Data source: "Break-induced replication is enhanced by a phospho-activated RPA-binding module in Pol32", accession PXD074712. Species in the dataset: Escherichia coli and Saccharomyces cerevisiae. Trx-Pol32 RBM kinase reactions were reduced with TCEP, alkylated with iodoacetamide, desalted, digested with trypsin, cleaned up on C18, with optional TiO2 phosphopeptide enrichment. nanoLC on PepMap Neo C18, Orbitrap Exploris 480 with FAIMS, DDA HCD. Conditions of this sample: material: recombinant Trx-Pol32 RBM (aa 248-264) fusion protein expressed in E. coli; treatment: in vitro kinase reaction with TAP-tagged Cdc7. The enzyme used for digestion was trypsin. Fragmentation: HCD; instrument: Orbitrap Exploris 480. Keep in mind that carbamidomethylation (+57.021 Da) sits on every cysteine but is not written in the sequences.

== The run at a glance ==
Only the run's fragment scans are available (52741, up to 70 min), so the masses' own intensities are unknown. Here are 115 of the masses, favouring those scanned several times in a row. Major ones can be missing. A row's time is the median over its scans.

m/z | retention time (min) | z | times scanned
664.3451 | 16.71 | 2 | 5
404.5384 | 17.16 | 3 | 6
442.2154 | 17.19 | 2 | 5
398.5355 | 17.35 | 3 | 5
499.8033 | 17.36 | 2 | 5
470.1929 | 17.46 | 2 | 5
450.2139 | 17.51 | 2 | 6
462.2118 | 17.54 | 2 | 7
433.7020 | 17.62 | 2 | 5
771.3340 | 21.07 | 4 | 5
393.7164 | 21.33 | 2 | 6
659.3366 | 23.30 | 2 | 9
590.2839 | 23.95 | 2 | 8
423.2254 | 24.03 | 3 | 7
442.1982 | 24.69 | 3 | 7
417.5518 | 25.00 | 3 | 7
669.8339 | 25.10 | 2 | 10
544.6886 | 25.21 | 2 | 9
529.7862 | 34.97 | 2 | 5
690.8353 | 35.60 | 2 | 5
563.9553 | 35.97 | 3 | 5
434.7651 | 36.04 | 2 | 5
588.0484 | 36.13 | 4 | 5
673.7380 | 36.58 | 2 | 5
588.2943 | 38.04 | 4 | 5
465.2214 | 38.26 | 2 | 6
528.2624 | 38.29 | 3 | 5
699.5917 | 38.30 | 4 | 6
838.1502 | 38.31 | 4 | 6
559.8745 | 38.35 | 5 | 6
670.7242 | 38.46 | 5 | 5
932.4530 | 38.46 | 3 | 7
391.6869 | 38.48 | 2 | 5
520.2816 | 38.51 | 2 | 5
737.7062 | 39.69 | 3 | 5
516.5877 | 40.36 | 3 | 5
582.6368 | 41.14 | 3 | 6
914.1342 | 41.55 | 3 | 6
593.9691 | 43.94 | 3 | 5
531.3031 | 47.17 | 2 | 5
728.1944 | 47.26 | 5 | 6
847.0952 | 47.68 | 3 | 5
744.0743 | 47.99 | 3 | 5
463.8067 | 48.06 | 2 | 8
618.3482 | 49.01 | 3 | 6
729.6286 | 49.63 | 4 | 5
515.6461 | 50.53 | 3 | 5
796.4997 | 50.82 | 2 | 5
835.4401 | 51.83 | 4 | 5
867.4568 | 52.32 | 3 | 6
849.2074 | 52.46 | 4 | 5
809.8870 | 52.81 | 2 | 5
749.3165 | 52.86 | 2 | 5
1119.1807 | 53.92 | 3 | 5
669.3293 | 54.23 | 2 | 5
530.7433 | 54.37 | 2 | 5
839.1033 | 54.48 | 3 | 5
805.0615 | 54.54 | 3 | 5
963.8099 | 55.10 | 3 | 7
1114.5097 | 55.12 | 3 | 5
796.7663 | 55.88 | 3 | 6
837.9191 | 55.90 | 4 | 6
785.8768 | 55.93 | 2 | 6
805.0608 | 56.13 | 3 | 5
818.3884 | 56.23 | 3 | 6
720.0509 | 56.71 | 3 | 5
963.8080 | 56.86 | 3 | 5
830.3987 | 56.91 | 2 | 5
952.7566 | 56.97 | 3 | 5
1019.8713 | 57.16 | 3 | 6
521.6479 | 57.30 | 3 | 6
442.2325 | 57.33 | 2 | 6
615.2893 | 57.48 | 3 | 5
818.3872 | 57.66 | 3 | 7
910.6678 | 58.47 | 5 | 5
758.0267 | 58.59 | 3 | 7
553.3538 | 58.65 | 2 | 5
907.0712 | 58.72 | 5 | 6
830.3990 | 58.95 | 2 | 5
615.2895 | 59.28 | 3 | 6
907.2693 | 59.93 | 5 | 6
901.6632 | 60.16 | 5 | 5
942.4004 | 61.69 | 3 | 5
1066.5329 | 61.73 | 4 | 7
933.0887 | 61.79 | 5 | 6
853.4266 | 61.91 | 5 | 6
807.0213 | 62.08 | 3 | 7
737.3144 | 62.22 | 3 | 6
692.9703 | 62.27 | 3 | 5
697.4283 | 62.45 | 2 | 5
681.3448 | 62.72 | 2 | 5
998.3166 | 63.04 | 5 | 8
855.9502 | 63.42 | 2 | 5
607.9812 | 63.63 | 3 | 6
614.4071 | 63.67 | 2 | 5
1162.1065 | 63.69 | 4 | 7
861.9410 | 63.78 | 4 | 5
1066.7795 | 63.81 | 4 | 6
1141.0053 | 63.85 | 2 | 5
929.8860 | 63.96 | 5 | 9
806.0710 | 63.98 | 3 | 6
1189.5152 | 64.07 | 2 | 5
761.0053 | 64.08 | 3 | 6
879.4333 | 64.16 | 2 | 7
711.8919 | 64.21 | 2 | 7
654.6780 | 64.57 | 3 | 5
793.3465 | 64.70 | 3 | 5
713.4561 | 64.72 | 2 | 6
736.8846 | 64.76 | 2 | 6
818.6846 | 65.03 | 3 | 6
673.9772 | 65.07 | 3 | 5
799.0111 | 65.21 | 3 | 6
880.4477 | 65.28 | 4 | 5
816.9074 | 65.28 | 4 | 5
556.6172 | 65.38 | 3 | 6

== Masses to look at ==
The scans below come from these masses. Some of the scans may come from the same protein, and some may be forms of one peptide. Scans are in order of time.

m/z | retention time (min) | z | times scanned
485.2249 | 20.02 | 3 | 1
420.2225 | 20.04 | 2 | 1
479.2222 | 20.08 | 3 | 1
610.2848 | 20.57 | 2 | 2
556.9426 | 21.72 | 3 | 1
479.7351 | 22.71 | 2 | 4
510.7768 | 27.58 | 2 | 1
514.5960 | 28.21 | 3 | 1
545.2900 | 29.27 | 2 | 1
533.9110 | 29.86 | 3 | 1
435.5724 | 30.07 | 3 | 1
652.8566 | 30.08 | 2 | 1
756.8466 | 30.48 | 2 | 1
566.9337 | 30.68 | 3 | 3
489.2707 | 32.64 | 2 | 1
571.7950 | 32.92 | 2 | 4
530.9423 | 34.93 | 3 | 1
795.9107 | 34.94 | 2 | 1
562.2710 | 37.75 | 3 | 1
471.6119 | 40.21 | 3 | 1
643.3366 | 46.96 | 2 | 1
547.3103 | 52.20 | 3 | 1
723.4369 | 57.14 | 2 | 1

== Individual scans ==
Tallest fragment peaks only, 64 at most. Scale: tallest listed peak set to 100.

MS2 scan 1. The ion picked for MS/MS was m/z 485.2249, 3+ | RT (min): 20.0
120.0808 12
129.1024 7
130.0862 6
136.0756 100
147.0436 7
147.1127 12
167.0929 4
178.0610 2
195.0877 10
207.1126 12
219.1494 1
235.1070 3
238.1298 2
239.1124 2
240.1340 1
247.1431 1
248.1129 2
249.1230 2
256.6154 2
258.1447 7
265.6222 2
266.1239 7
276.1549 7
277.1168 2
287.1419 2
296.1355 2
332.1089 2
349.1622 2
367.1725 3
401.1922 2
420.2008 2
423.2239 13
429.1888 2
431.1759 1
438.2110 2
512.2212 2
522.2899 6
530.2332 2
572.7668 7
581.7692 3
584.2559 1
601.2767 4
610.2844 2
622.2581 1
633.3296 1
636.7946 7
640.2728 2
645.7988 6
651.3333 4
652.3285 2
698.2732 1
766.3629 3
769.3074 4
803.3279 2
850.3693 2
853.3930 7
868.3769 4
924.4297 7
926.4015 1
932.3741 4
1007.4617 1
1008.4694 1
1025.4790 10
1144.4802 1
Fragment assignments: y1 (147.1127), y2 (276.1549), y3 (423.2239), y4 (522.2899), y5 (651.3333), y6 (766.3629), y7 (853.3930), y8 (924.4297), y9 (1025.4790), y10++ (581.7692), y11++ (610.2844), y12++ (645.7988), b2 (235.1070), b4 (429.1888), b5 (530.2332), b5++ (265.6222), b6 (601.2767), b8 (803.3279), b9 (932.3741), y1-H2O (129.1024), y1-NH3 (130.0862), y2-H2O (258.1447), y5-H2O (633.3296), y9-H2O (1007.4617), y10-H2O++ (572.7668), y12-H2O++ (636.7946), b5-H2O (512.2212), b5-H2O++ (256.6154), a2 (207.1126), a4 (401.1922), int(GH-CO) (167.0929), int(GH) (195.0877), int(VF-CO) (219.1494), int(HT) (239.1124), int(VF) (247.1431), int(FE-CO) (249.1230), int(AGH) (266.1239), int(FE) (277.1168), int(GHT) (296.1355), int(SDE) (332.1089), int(AGHT) (367.1725), int(SDEV) (431.1759), Imm-F (120.0808), Imm-Y (136.0756), y9-H2O isotope (1008.4694)
Proposed peptides:
* YAGHTASDEVFEK	0.99

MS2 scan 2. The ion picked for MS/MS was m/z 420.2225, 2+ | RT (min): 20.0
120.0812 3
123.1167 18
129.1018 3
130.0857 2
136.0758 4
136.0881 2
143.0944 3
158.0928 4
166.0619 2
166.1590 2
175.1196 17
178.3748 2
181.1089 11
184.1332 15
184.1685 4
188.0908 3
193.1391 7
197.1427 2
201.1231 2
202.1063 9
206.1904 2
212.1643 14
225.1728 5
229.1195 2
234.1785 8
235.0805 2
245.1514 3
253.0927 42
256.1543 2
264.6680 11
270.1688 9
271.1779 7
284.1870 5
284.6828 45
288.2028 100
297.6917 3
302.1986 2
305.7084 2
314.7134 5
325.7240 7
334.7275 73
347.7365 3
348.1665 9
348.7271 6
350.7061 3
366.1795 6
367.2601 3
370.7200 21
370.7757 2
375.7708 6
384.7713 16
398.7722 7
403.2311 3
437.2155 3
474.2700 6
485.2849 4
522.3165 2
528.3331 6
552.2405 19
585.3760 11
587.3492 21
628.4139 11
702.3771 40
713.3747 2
Fragment assignments: y1 (175.1196), y2 (288.2028), y3 (403.2311), y4 (474.2700), y5 (587.3492), y6 (702.3771), b2 (253.0927), b3 (366.1795), b4 (437.2155), b5 (552.2405), y1-NH3 (158.0928), y2-NH3 (271.1779), y4-NH3++ (229.1195), b2-H2O (235.0805), b3-H2O (348.1665)
Proposed peptides:
* HDLADLR	0.99

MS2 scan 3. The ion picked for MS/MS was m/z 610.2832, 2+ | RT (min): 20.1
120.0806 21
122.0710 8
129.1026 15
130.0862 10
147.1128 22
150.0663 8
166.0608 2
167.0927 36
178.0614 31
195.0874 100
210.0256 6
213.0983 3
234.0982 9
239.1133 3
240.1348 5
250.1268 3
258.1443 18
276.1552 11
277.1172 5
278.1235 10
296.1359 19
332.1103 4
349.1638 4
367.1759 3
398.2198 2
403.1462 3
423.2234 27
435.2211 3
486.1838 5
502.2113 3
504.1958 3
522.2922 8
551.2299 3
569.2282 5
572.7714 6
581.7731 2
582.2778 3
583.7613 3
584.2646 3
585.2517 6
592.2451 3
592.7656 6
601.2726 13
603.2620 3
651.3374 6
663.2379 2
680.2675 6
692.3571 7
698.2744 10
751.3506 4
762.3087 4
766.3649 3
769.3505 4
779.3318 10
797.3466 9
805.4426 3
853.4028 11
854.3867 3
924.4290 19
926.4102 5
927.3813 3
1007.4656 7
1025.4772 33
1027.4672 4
Relative to scan 1, this peptide measures about 234.10 Da lighter. The peaks in common include that scan's y3, y4, y5, y6, y7, y8, y9 and y10++. Moved by the same mass: scan 1's b4 to 195.0874 (b2 here), b5 to 296.1359 (b3 here), b6 to 367.1759 (b4 here), b8 to 569.2282 (b6 here), b9 to 698.2744 (b7 here).
Fragment assignments: y1 (147.1128), y2 (276.1552), y3 (423.2234), y4 (522.2922), y5 (651.3374), y6 (766.3649), y7 (853.4028), y8 (924.4290), y9 (1025.4772), y10++ (581.7731), b2 (195.0874), b3 (296.1359), b4 (367.1759), b6 (569.2282), b7 (698.2744), b8 (797.3466), y1-H2O (129.1026), y1-NH3 (130.0862), y2-H2O (258.1443), y9-H2O (1007.4656), y10-H2O++ (572.7714), b3-H2O (278.1235), b4-H2O (349.1638), b7-H2O (680.2675), b8-H2O (779.3318), b9-H2O (926.4102), a2 (167.0927), a8 (769.3505), prec-H2O++ (601.2726), int(HT) (239.1133), int(FE) (277.1172), int(SDE) (332.1103), int(ASDE) (403.1462), Imm-F (120.0806), y10++ isotope (582.2778)
Proposed peptides:
* GHTASDEVFEK	0.99

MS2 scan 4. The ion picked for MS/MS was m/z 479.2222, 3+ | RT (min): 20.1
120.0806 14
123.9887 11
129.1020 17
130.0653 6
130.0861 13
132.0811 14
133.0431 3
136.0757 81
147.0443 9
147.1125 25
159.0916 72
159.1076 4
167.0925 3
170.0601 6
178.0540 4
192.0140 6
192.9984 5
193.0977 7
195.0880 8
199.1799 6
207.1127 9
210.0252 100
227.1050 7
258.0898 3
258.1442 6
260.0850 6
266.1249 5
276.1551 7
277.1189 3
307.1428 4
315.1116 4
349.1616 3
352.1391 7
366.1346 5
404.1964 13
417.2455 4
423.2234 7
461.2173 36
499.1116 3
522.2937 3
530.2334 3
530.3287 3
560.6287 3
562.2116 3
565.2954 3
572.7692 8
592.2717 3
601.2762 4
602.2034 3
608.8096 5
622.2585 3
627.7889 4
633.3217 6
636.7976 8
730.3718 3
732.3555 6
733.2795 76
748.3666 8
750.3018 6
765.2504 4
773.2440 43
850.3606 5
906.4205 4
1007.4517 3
Fragment assignments: y1 (147.1125), y2 (276.1551), y3 (423.2234), y4 (522.2937), y5 (633.3217), y8 (906.4205), y9 (1007.4517), y10++ (572.7692), y12++ (636.7976), b5 (530.2334), b6 (601.2762), y1-H2O (129.1020), y1-NH3 (130.0861), y2-H2O (258.1442), y11-H2O++ (592.2717), y12-H2O++ (627.7889), a2 (207.1127), int(AGH) (266.1249), Imm-F (120.0806), Imm-Y (136.0757)
Proposed peptides:
* YAGHTASDE[-18.0106]VFEK	0.45
* YAGHTAS[-18.0106]DEVFEK	0.20
* YAGHTASD[-18.0106]EVFEK	0.20
* none of these	0.15

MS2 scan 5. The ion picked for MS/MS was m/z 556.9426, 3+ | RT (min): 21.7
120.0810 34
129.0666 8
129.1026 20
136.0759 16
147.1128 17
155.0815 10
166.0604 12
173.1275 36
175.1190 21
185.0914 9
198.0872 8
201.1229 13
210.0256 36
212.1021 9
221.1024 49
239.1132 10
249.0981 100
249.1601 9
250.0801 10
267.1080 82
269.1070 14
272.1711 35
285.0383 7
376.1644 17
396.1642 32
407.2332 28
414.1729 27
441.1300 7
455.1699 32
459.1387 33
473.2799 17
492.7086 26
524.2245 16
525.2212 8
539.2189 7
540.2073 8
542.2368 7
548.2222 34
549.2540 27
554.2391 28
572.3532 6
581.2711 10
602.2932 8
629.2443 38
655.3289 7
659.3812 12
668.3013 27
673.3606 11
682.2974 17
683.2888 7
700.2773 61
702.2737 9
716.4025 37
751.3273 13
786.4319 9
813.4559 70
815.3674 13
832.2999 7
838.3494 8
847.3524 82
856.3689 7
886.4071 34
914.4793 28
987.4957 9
Fragment assignments: y1 (175.1190), y4 (473.2799), y5 (572.3532), y6 (659.3812), y7 (716.4025), y8 (813.4559), y8++ (407.2332), b2 (269.1070), b4 (455.1699), b5 (554.2391), b6 (682.2974), b8 (856.3689), b7-H2O (751.3273), b7-H2O++ (376.1644), b8-H2O (838.3494)
Proposed peptides:
* HMADVQSSPGSVAQVR	0.99

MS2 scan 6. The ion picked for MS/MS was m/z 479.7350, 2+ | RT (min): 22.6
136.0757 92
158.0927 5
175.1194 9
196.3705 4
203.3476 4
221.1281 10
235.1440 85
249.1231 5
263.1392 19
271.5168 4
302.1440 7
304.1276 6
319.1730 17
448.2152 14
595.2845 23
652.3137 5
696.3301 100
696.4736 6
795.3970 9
Fragment assignments: y1 (175.1194), y3 (319.1730), y4 (448.2152), y5 (595.2845), y6 (696.3301), y7 (795.3970), b2 (263.1392), y1-NH3 (158.0927), y3-NH3 (302.1440), a2 (235.1440), int(TF-CO) (221.1281), int(TF) (249.1231), Imm-Y (136.0757)
Proposed peptides:
* YVTFESGR	0.99

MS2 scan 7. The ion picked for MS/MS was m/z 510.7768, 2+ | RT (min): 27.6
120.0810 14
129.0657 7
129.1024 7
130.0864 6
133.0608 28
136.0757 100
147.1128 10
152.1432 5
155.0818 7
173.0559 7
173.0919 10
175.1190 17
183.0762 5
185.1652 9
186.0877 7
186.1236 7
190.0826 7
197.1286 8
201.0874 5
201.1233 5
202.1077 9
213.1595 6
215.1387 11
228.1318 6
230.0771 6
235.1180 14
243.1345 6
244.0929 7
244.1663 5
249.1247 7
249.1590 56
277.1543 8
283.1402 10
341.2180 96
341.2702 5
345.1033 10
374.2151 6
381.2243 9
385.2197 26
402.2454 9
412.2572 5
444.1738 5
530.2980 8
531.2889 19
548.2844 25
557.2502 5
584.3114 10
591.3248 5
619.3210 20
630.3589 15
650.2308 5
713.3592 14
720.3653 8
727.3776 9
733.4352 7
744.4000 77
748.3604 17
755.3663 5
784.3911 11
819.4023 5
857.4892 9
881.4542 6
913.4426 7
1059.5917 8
Fragment assignments: y1 (175.1190), y3 (402.2454), y4 (531.2889), y5 (630.3589), y6 (744.4000), y7 (857.4892), b2 (277.1543), y3-NH3 (385.2197), y6-NH3 (727.3776), a2 (249.1590), int(EI-CO) (215.1387), int(EI) (243.1345), Imm-Y (136.0757)
Proposed peptides:
* YINVEINR	0.99

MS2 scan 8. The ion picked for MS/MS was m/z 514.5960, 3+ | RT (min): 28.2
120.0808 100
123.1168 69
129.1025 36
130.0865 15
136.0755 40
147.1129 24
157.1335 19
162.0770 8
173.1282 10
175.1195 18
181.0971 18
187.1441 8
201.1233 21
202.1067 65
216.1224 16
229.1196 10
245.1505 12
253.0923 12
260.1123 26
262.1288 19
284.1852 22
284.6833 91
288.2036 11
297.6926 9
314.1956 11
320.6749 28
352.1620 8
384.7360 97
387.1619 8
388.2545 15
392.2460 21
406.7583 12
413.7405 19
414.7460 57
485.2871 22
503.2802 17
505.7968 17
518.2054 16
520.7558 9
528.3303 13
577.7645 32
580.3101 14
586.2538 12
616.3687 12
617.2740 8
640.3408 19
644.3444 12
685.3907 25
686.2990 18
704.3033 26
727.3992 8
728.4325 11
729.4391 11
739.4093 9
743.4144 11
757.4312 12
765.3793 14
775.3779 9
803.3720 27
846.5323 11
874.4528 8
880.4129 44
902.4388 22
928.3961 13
Fragment assignments: y1 (147.1129), y3 (388.2545), y4 (503.2802), y5 (640.3408), y5++ (320.6749), y6 (739.4093), b3 (387.1619), b4 (518.2054), b5 (617.2740), b6 (704.3033), b7 (803.3720), b8 (902.4388), b10++ (577.7645), y1-H2O (129.1025), y1-NH3 (130.0865), b6-H2O (686.2990), a7 (775.3779)
Proposed peptides:
* DRDMVSVVHDLQK	0.99

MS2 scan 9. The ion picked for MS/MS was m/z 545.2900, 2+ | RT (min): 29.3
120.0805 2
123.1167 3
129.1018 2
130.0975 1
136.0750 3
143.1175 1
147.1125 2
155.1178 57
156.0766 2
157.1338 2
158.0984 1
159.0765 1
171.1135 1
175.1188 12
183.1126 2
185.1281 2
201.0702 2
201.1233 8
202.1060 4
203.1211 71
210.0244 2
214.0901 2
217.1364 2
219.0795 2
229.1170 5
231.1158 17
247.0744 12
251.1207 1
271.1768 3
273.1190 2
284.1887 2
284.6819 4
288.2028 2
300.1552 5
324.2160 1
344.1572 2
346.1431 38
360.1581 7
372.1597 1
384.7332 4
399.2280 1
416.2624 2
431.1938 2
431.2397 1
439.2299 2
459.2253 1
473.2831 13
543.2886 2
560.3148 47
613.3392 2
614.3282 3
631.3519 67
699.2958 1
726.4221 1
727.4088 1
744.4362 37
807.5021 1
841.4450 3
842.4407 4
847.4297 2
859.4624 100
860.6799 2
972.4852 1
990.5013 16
Fragment assignments: y1 (175.1188), y2 (288.2028), y3 (416.2624), y4 (473.2831), y5 (560.3148), y6 (631.3519), y7 (744.4362), y8 (859.4624), y9 (990.5013), b2 (231.1158), b3 (346.1431), b4 (459.2253), y2-NH3 (271.1768), y5-NH3 (543.2886), y6-H2O (613.3392), y6-NH3 (614.3282), y7-H2O (726.4221), y7-NH3 (727.4088), y8-H2O (841.4450), y8-NH3 (842.4407), y9-H2O (972.4852), a2 (203.1211), int(LA-CO) (157.1338), int(AS) (159.0765), int(LA) (185.1281), int(DL-CO) (201.1233), int(MD-CO) (219.0795), int(DL) (229.1170), int(MD) (247.0744), int(SGQ) (273.1190), int(DLA) (300.1552), int(ASGQ) (344.1572), int(MDL) (360.1581), int(MDLA) (431.1938)
Proposed peptides:
* VMDLASGQIR	0.99

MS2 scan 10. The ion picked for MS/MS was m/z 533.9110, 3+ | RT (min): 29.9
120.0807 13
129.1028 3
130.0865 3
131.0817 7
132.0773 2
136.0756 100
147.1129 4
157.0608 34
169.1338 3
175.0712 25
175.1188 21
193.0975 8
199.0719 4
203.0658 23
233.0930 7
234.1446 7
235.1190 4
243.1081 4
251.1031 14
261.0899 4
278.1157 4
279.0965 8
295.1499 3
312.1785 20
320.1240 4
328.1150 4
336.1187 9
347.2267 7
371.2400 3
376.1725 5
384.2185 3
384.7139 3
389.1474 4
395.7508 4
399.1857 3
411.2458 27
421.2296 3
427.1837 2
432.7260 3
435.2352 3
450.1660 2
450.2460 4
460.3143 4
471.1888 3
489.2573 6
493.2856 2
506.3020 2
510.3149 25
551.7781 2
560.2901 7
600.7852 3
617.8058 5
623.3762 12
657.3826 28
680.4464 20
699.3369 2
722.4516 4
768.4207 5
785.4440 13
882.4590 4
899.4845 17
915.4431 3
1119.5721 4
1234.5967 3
Fragment assignments: y1 (175.1188), y2 (312.1785), y3 (411.2458), y4 (510.3149), y5 (657.3826), y6 (785.4440), y7 (899.4845), y7++ (450.2460), y9 (1119.5721), y9++ (560.2901), y10 (1234.5967), y10++ (617.8058), y11++ (699.3369), b2 (203.0658), y2-NH3 (295.1499), y4-NH3 (493.2856), y6-NH3 (768.4207), y6-NH3++ (384.7139), y7-NH3 (882.4590), y9-NH3++ (551.7781), a2 (175.0712), int(NQ) (243.1081), int(DY-CO) (251.1031), int(YN) (278.1157), int(DY) (279.0965), int(YDG) (336.1187), Imm-F (120.0807), Imm-Y (136.0756)
Proposed peptides:
* SDYDGYNQFVVHR	0.99

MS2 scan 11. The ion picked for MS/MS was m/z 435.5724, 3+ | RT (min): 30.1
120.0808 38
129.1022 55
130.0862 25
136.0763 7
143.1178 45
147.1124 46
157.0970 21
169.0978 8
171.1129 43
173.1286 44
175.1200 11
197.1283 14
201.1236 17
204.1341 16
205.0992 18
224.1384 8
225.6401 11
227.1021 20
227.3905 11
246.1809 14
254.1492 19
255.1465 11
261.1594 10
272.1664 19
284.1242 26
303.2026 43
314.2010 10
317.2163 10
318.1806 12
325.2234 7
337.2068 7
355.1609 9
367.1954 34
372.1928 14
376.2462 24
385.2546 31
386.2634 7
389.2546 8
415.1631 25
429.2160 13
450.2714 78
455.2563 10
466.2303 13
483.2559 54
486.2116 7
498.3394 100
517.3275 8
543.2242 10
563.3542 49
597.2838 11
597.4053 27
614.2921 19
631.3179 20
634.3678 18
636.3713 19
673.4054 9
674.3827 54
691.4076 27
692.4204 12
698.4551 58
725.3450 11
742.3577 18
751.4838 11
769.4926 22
Fragment assignments: y1 (147.1124), y2 (246.1809), y3 (303.2026), y4 (450.2714), y4++ (225.6401), y5 (563.3542), y6 (691.4076), b5 (483.2559), b6 (614.2921), b7 (742.3577), y1-H2O (129.1022), y1-NH3 (130.0862), y6-NH3 (674.3827), b5-NH3 (466.2303), int(PEG) (284.1242), int(IFG) (318.1806), int(APEG) (355.1609), int(PEGM) (415.1631), int(PEGMQ) (543.2242), Imm-F (120.0808)
Proposed peptides:
* KAPEGMQIFGVK	0.99

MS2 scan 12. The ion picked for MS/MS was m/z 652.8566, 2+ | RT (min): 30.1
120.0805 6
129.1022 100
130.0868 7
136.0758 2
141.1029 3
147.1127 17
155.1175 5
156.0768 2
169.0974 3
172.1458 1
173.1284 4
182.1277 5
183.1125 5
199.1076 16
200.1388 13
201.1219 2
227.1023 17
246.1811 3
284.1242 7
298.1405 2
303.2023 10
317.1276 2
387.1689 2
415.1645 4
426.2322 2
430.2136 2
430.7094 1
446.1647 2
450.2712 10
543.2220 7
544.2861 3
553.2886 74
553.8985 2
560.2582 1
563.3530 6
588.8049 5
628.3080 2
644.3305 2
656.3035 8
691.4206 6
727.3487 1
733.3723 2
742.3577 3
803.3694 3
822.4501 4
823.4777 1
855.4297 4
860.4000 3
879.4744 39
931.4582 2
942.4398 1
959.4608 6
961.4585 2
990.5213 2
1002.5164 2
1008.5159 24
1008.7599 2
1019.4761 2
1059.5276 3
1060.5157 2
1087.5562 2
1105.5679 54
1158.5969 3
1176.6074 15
Same neutral mass as scan 11, at another charge and at about the same time. Recurring here: that scan's b7, y1, y2, y3, y4 and y5.
Fragment assignments: y1 (147.1127), y2 (246.1811), y3 (303.2023), y4 (450.2712), y5 (563.3530), y7 (822.4501), y8 (879.4744), y9 (1008.5159), y10 (1105.5679), y10++ (553.2886), y11 (1176.6074), y11++ (588.8049), b2 (200.1388), b4 (426.2322), b7 (742.3577), b10 (1059.5276), b11 (1158.5969), y1-H2O (129.1022), y1-NH3 (130.0868), y10-H2O (1087.5562), y10-H2O++ (544.2861), b2-H2O (182.1277), b2-NH3 (183.1125), a2 (172.1458), int(AP-CO) (141.1029), int(AP) (169.0974), int(PE-CO) (199.1076), int(PE) (227.1023), int(PEG) (284.1242), int(APE) (298.1405), int(GMQ) (317.1276), int(PEGM) (415.1645), int(GMQI) (430.2136), int(PEGMQ) (543.2220), int(PEGMQI) (656.3035), Imm-F (120.0805)
Proposed peptides:
* KAPEGMQIFGVK	0.99

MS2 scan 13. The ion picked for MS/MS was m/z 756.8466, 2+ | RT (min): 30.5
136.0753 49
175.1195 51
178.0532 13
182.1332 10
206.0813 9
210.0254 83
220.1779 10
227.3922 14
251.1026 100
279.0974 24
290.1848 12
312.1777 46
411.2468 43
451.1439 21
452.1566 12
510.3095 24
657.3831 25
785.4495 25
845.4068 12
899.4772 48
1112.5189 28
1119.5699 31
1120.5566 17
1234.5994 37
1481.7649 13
Compared with scan 10, this peptide measures about 87.03 Da lighter. Shared peaks include scan 10's y2, y3, y4, y5, y6, y7, y9 and y10.
Fragment assignments: y1 (175.1195), y2 (312.1777), y3 (411.2468), y4 (510.3095), y5 (657.3831), y6 (785.4495), y7 (899.4772), y9 (1119.5699), y10 (1234.5994), b2 (279.0974), b4 (451.1439), a2 (251.1026), Imm-Y (136.0753)
Proposed peptides:
* DYDGYNQFVVHR	0.99

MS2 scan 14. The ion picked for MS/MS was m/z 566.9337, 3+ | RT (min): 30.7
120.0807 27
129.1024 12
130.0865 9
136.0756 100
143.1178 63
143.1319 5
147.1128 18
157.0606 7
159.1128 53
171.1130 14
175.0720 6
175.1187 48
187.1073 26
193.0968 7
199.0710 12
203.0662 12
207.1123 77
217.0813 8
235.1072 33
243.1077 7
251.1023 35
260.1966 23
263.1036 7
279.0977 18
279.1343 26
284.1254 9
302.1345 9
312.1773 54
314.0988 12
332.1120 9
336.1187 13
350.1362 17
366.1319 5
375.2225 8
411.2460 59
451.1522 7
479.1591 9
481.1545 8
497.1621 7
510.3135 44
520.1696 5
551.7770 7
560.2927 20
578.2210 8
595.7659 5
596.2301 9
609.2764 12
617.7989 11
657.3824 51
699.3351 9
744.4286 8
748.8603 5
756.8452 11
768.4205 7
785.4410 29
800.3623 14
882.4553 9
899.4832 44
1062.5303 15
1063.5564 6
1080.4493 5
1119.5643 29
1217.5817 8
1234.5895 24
Relative to scan 10, this peptide measures about 99.07 Da heavier. Shared peaks include scan 10's y5, y6, y7, y9, y9++, y10, y10++ and y11++. Moved by the same mass: scan 10's b2 to 302.1345 (b3 here).
Fragment assignments: y1 (175.1187), y2 (312.1773), y3 (411.2460), y4 (510.3135), y5 (657.3824), y6 (785.4410), y7 (899.4832), y9 (1119.5643), y9++ (560.2927), y10 (1234.5895), y10++ (617.7989), y11++ (699.3351), y12++ (756.8452), y13++ (800.3623), b2 (187.1073), b3 (302.1345), y6-NH3 (768.4205), y7-NH3 (882.4553), y9-NH3++ (551.7770), b3-H2O (284.1254), a2 (159.1128), int(SD-CO) (175.0720), int(SD) (203.0662), int(NQ) (243.1077), int(DY-CO) (251.1023), int(DY) (279.0977), int(YDG) (336.1187), int(SDY) (366.1319), int(SDYD) (481.1545), Imm-F (120.0807), Imm-Y (136.0756)
Proposed peptides:
* VSDYDGYNQFVVHR	0.99

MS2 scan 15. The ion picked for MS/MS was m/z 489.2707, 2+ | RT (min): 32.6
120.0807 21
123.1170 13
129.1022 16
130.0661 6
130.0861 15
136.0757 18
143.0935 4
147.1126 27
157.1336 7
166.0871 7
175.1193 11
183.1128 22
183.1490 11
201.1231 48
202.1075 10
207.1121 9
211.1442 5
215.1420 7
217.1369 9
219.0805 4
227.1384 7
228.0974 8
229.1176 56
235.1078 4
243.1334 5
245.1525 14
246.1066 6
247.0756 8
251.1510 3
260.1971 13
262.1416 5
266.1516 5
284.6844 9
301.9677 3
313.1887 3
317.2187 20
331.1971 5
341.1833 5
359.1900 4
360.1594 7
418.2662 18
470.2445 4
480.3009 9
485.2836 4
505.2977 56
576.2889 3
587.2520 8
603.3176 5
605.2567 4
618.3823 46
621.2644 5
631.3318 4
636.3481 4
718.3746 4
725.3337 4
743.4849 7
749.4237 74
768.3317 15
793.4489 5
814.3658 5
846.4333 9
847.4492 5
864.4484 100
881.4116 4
Fragment assignments: y1 (147.1126), y2 (260.1971), y3 (317.2187), y4 (418.2662), y5 (505.2977), y6 (618.3823), y7 (749.4237), y8 (864.4484), b2 (229.1176), b3 (360.1594), y1-H2O (129.1022), y1-NH3 (130.0861), y8-H2O (846.4333), a2 (201.1231), int(DM-CO) (219.0805), int(STG-H2O) (228.0974), int(STG) (246.1066), int(DM) (247.0756), int(LSTG) (359.1900)
Proposed peptides:
* IDMLSTGIK	0.99

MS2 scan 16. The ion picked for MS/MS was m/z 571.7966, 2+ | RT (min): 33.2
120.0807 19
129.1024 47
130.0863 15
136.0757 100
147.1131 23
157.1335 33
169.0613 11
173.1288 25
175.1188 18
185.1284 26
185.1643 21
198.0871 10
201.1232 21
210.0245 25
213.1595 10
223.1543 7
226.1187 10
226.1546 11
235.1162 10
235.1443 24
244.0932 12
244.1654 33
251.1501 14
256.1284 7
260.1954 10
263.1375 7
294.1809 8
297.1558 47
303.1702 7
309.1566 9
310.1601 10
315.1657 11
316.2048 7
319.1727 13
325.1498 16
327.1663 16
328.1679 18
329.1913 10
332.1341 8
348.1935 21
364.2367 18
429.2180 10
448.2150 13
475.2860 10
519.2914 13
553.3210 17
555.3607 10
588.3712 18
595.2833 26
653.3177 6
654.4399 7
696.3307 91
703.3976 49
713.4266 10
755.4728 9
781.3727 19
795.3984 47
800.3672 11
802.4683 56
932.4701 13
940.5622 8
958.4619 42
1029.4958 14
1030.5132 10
Relative to scan 6, the neutral mass is about 184.12 Da heavier. Recurring here: scan 6's y1, y3, y4, y5, y6 and y7.
Fragment assignments: y1 (175.1188), y3 (319.1727), y4 (448.2150), y5 (595.2833), y6 (696.3307), y7 (795.3984), y8 (958.4619), y9 (1029.4958), b2 (185.1284), b3 (348.1935), a2 (157.1335), Imm-F (120.0807), Imm-Y (136.0757)
Proposed peptides:
* LAYVTFESGR	0.99

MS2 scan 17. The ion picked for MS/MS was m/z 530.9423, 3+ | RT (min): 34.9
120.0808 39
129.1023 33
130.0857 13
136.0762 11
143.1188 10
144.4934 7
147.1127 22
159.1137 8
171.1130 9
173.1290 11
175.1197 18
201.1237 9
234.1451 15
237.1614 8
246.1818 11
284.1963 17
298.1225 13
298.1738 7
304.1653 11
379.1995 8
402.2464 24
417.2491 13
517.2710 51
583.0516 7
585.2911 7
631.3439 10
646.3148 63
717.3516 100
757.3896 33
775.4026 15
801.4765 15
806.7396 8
Fragment assignments: y1 (175.1197), y3 (402.2464), y4 (517.2710), y5 (646.3148), y6 (717.3516), b6 (631.3439), b8 (775.4026), b8-H2O (757.3896), int(AV-CO) (143.1188), int(AV) (171.1130), int(VT-CO) (173.1290), int(VT) (201.1237), int(PVT) (298.1738), Imm-Y (136.0762)
Proposed peptides:
* YPVTAVGSVAEDNLR	0.99

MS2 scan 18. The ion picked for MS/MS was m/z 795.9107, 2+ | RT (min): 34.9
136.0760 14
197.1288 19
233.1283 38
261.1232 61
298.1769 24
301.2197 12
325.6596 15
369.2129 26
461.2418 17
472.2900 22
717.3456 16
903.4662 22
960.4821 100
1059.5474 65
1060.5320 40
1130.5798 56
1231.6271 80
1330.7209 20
Fragment assignments: y6 (717.3456), y8 (903.4662), y9 (960.4821), y10 (1059.5474), y11 (1130.5798), y12 (1231.6271), y13 (1330.7209), b2 (261.1232), b4 (461.2418), a2 (233.1283), int(PV) (197.1288), int(PVT) (298.1769), int(PVTA) (369.2129), Imm-Y (136.0760)
Proposed peptides:
* YPVTAVGSVAEDNLR	0.99

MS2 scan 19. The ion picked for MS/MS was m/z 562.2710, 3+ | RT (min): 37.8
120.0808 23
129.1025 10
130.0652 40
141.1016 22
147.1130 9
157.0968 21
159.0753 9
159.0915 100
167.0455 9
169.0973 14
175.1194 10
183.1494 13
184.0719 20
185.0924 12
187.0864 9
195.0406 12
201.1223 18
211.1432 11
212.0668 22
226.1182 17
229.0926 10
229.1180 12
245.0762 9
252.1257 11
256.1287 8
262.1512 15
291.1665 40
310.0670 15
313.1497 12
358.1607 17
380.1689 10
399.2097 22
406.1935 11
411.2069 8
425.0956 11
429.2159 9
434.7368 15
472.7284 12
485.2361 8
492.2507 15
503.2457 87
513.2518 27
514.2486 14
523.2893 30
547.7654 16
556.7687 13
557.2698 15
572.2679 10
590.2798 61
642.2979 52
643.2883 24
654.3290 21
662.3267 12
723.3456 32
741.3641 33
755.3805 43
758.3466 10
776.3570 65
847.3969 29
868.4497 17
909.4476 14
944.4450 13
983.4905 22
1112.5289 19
Fragment assignments: y1 (147.1130), y3 (291.1665), y4 (406.1935), y5 (503.2457), y5++ (252.1257), y6 (590.2798), y7 (776.3570), y8 (847.3969), y9 (944.4450), y9++ (472.7284), b2 (185.0924), b3 (313.1497), b5 (523.2893), b6 (654.3290), b7 (741.3641), b9 (909.4476), y1-H2O (129.1025), y5-H2O (485.2361), y6-H2O (572.2679), y7-H2O (758.3466), y7-NH3++ (380.1689), b7-H2O (723.3456), a2 (157.0968), int(PA-CO) (141.1016), int(PA) (169.0973), int(PL-CO) (183.1494), int(PL) (211.1432), int(PQ) (226.1182), int(SPA) (256.1287), int(PLMS) (429.2159), Imm-W (159.0915)
Proposed peptides:
* SPQPLMSPAWSPDGSK	0.99

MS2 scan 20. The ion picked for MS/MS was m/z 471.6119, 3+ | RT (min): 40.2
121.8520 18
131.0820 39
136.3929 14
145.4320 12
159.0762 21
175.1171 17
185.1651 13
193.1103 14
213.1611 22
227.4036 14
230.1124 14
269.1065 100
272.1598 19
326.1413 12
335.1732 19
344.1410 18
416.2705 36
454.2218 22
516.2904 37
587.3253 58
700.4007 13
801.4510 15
Fragment assignments: y1 (175.1171), y5 (516.2904), y6 (587.3253), y7 (700.4007), y8 (801.4510), b2 (159.0762), b3 (272.1598), y4-NH3++ (193.1103), a2 (131.0820), int(LV-CO) (185.1651), int(LV) (213.1611), int(QT) (230.1124)
Proposed peptides:
* SALVIQTLANGAVR	0.99

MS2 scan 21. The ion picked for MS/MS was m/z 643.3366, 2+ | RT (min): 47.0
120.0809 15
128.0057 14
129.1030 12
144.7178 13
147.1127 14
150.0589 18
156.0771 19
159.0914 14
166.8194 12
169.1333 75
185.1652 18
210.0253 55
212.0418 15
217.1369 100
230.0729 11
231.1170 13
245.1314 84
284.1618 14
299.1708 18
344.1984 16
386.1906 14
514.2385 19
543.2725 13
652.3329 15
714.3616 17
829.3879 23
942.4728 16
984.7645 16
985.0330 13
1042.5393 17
Fragment assignments: y1 (156.0771), y3 (386.1906), y4 (514.2385), y6 (714.3616), y7 (829.3879), y8 (942.4728), b2 (245.1314), b3 (344.1984), a2 (217.1369), int(MV) (231.1170)
Proposed peptides:
* LMVIDSIQVMH	0.99

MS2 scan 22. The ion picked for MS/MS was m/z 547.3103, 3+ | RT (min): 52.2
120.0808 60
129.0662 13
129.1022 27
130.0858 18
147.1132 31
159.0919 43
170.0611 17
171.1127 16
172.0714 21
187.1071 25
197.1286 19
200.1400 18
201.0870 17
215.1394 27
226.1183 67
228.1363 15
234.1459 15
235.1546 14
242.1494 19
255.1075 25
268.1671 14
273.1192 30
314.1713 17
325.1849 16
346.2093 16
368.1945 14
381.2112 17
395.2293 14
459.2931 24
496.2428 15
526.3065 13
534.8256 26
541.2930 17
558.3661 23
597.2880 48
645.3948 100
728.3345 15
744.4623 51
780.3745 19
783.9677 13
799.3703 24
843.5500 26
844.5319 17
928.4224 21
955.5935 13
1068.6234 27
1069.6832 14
Fragment assignments: y1 (147.1132), y3 (346.2093), y4 (459.2931), y5 (558.3661), y6 (645.3948), y7 (744.4623), y10++ (534.8256), b2 (172.0714), b3 (273.1192), y1-H2O (129.1022), y1-NH3 (130.0858), y2-H2O (200.1400), y10-NH3++ (526.3065), b3-H2O (255.1075), b4-H2O (368.1945), b7-NH3 (780.3745), int(VS) (187.1071), int(TL-H2O) (197.1286), int(TL) (215.1394), int(PQ) (226.1183), int(QV) (228.1363), int(LQ) (242.1494), int(PQV) (325.1849), Imm-W (159.0919)
Proposed peptides:
* GNTLWPQVVSVLQAK	0.99
Probable co-eluting peptide: ELAVQVAEAMTDFSK, charge 3, m/z 546.94; its peaks: y2 (234.1459), b3 (314.1713), y3 (381.2112), y4 (496.2428), y5 (597.2880), y6 (728.3345), y7 (799.3703)

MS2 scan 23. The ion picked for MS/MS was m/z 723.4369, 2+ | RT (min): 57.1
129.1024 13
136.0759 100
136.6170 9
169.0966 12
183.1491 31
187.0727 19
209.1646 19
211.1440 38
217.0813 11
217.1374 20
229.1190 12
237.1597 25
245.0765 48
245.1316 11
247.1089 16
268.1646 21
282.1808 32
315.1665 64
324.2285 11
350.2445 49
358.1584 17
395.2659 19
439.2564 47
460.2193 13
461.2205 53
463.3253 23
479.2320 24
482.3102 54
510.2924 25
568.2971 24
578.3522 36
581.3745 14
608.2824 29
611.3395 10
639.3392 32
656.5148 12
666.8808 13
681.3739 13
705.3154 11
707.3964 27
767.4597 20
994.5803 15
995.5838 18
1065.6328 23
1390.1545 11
Fragment assignments: y4 (482.3102), y5 (581.3745), y6 (767.4597), y8 (994.5803), y9 (1065.6328), y12++ (666.8808), b2 (211.1440), b3 (268.1646), a2 (183.1491), y8 isotope (995.5838)
Proposed peptides:
* LPGLANLWVPPIR	0.99

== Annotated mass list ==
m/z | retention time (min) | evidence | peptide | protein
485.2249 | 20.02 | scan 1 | YAGHTASDEVFEK | tolB
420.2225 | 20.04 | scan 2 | HDLADLR | cusA
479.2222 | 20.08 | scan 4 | YAGHTASDE[-18.0106]VFEK (site uncertain) | tolB
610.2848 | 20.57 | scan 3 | GHTASDEVFEK | tolB
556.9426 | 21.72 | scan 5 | HMADVQSSPGSVAQVR | radA
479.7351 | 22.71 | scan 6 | YVTFESGR | tolB
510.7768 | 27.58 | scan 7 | YINVEINR | cusA
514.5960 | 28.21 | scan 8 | DRDMVSVVHDLQK | cusA
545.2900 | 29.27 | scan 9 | VMDLASGQIR | tolB
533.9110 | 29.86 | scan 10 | SDYDGYNQFVVHR | tolB
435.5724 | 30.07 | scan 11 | KAPEGMQIFGVK | radA
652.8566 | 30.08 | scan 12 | KAPEGMQIFGVK | radA
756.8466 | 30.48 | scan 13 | DYDGYNQFVVHR | tolB
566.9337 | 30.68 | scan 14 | VSDYDGYNQFVVHR | tolB
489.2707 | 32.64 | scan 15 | IDMLSTGIK | cusA
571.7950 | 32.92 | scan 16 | LAYVTFESGR | tolB
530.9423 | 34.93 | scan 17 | YPVTAVGSVAEDNLR | srlB
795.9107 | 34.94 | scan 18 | YPVTAVGSVAEDNLR | srlB
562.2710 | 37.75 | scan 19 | SPQPLMSPAWSPDGSK | tolB
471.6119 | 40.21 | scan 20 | SALVIQTLANGAVR | tolB
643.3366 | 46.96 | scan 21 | LMVIDSIQVMH | radA
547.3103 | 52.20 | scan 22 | GNTLWPQVVSVLQAK | bamC
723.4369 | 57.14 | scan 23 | LPGLANLWVPPIR | cusA

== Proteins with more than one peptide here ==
- Scans 1, 3, 4, 6, 9, 10, 13, 14, 16, 19 and 20: 10 peptides of Tol-Pal system protein TolB (tolB, P0A857). These scans cover residues 143-155, 184-237 and 272-281 of its 430 residues.
- Scans 2, 7, 8, 15 and 23: 5 peptides of Cation efflux system protein CusA (cusA, P38054). These scans cover residues 151-157, 655-667, 670-678, 723-730 and 830-842 of its 1047 residues.
- Scans 5, 11, 12 and 21: 3 peptides of DNA repair protein RadA (radA, P24554). These scans cover residues 173-198 and 437-448 of its 460 residues.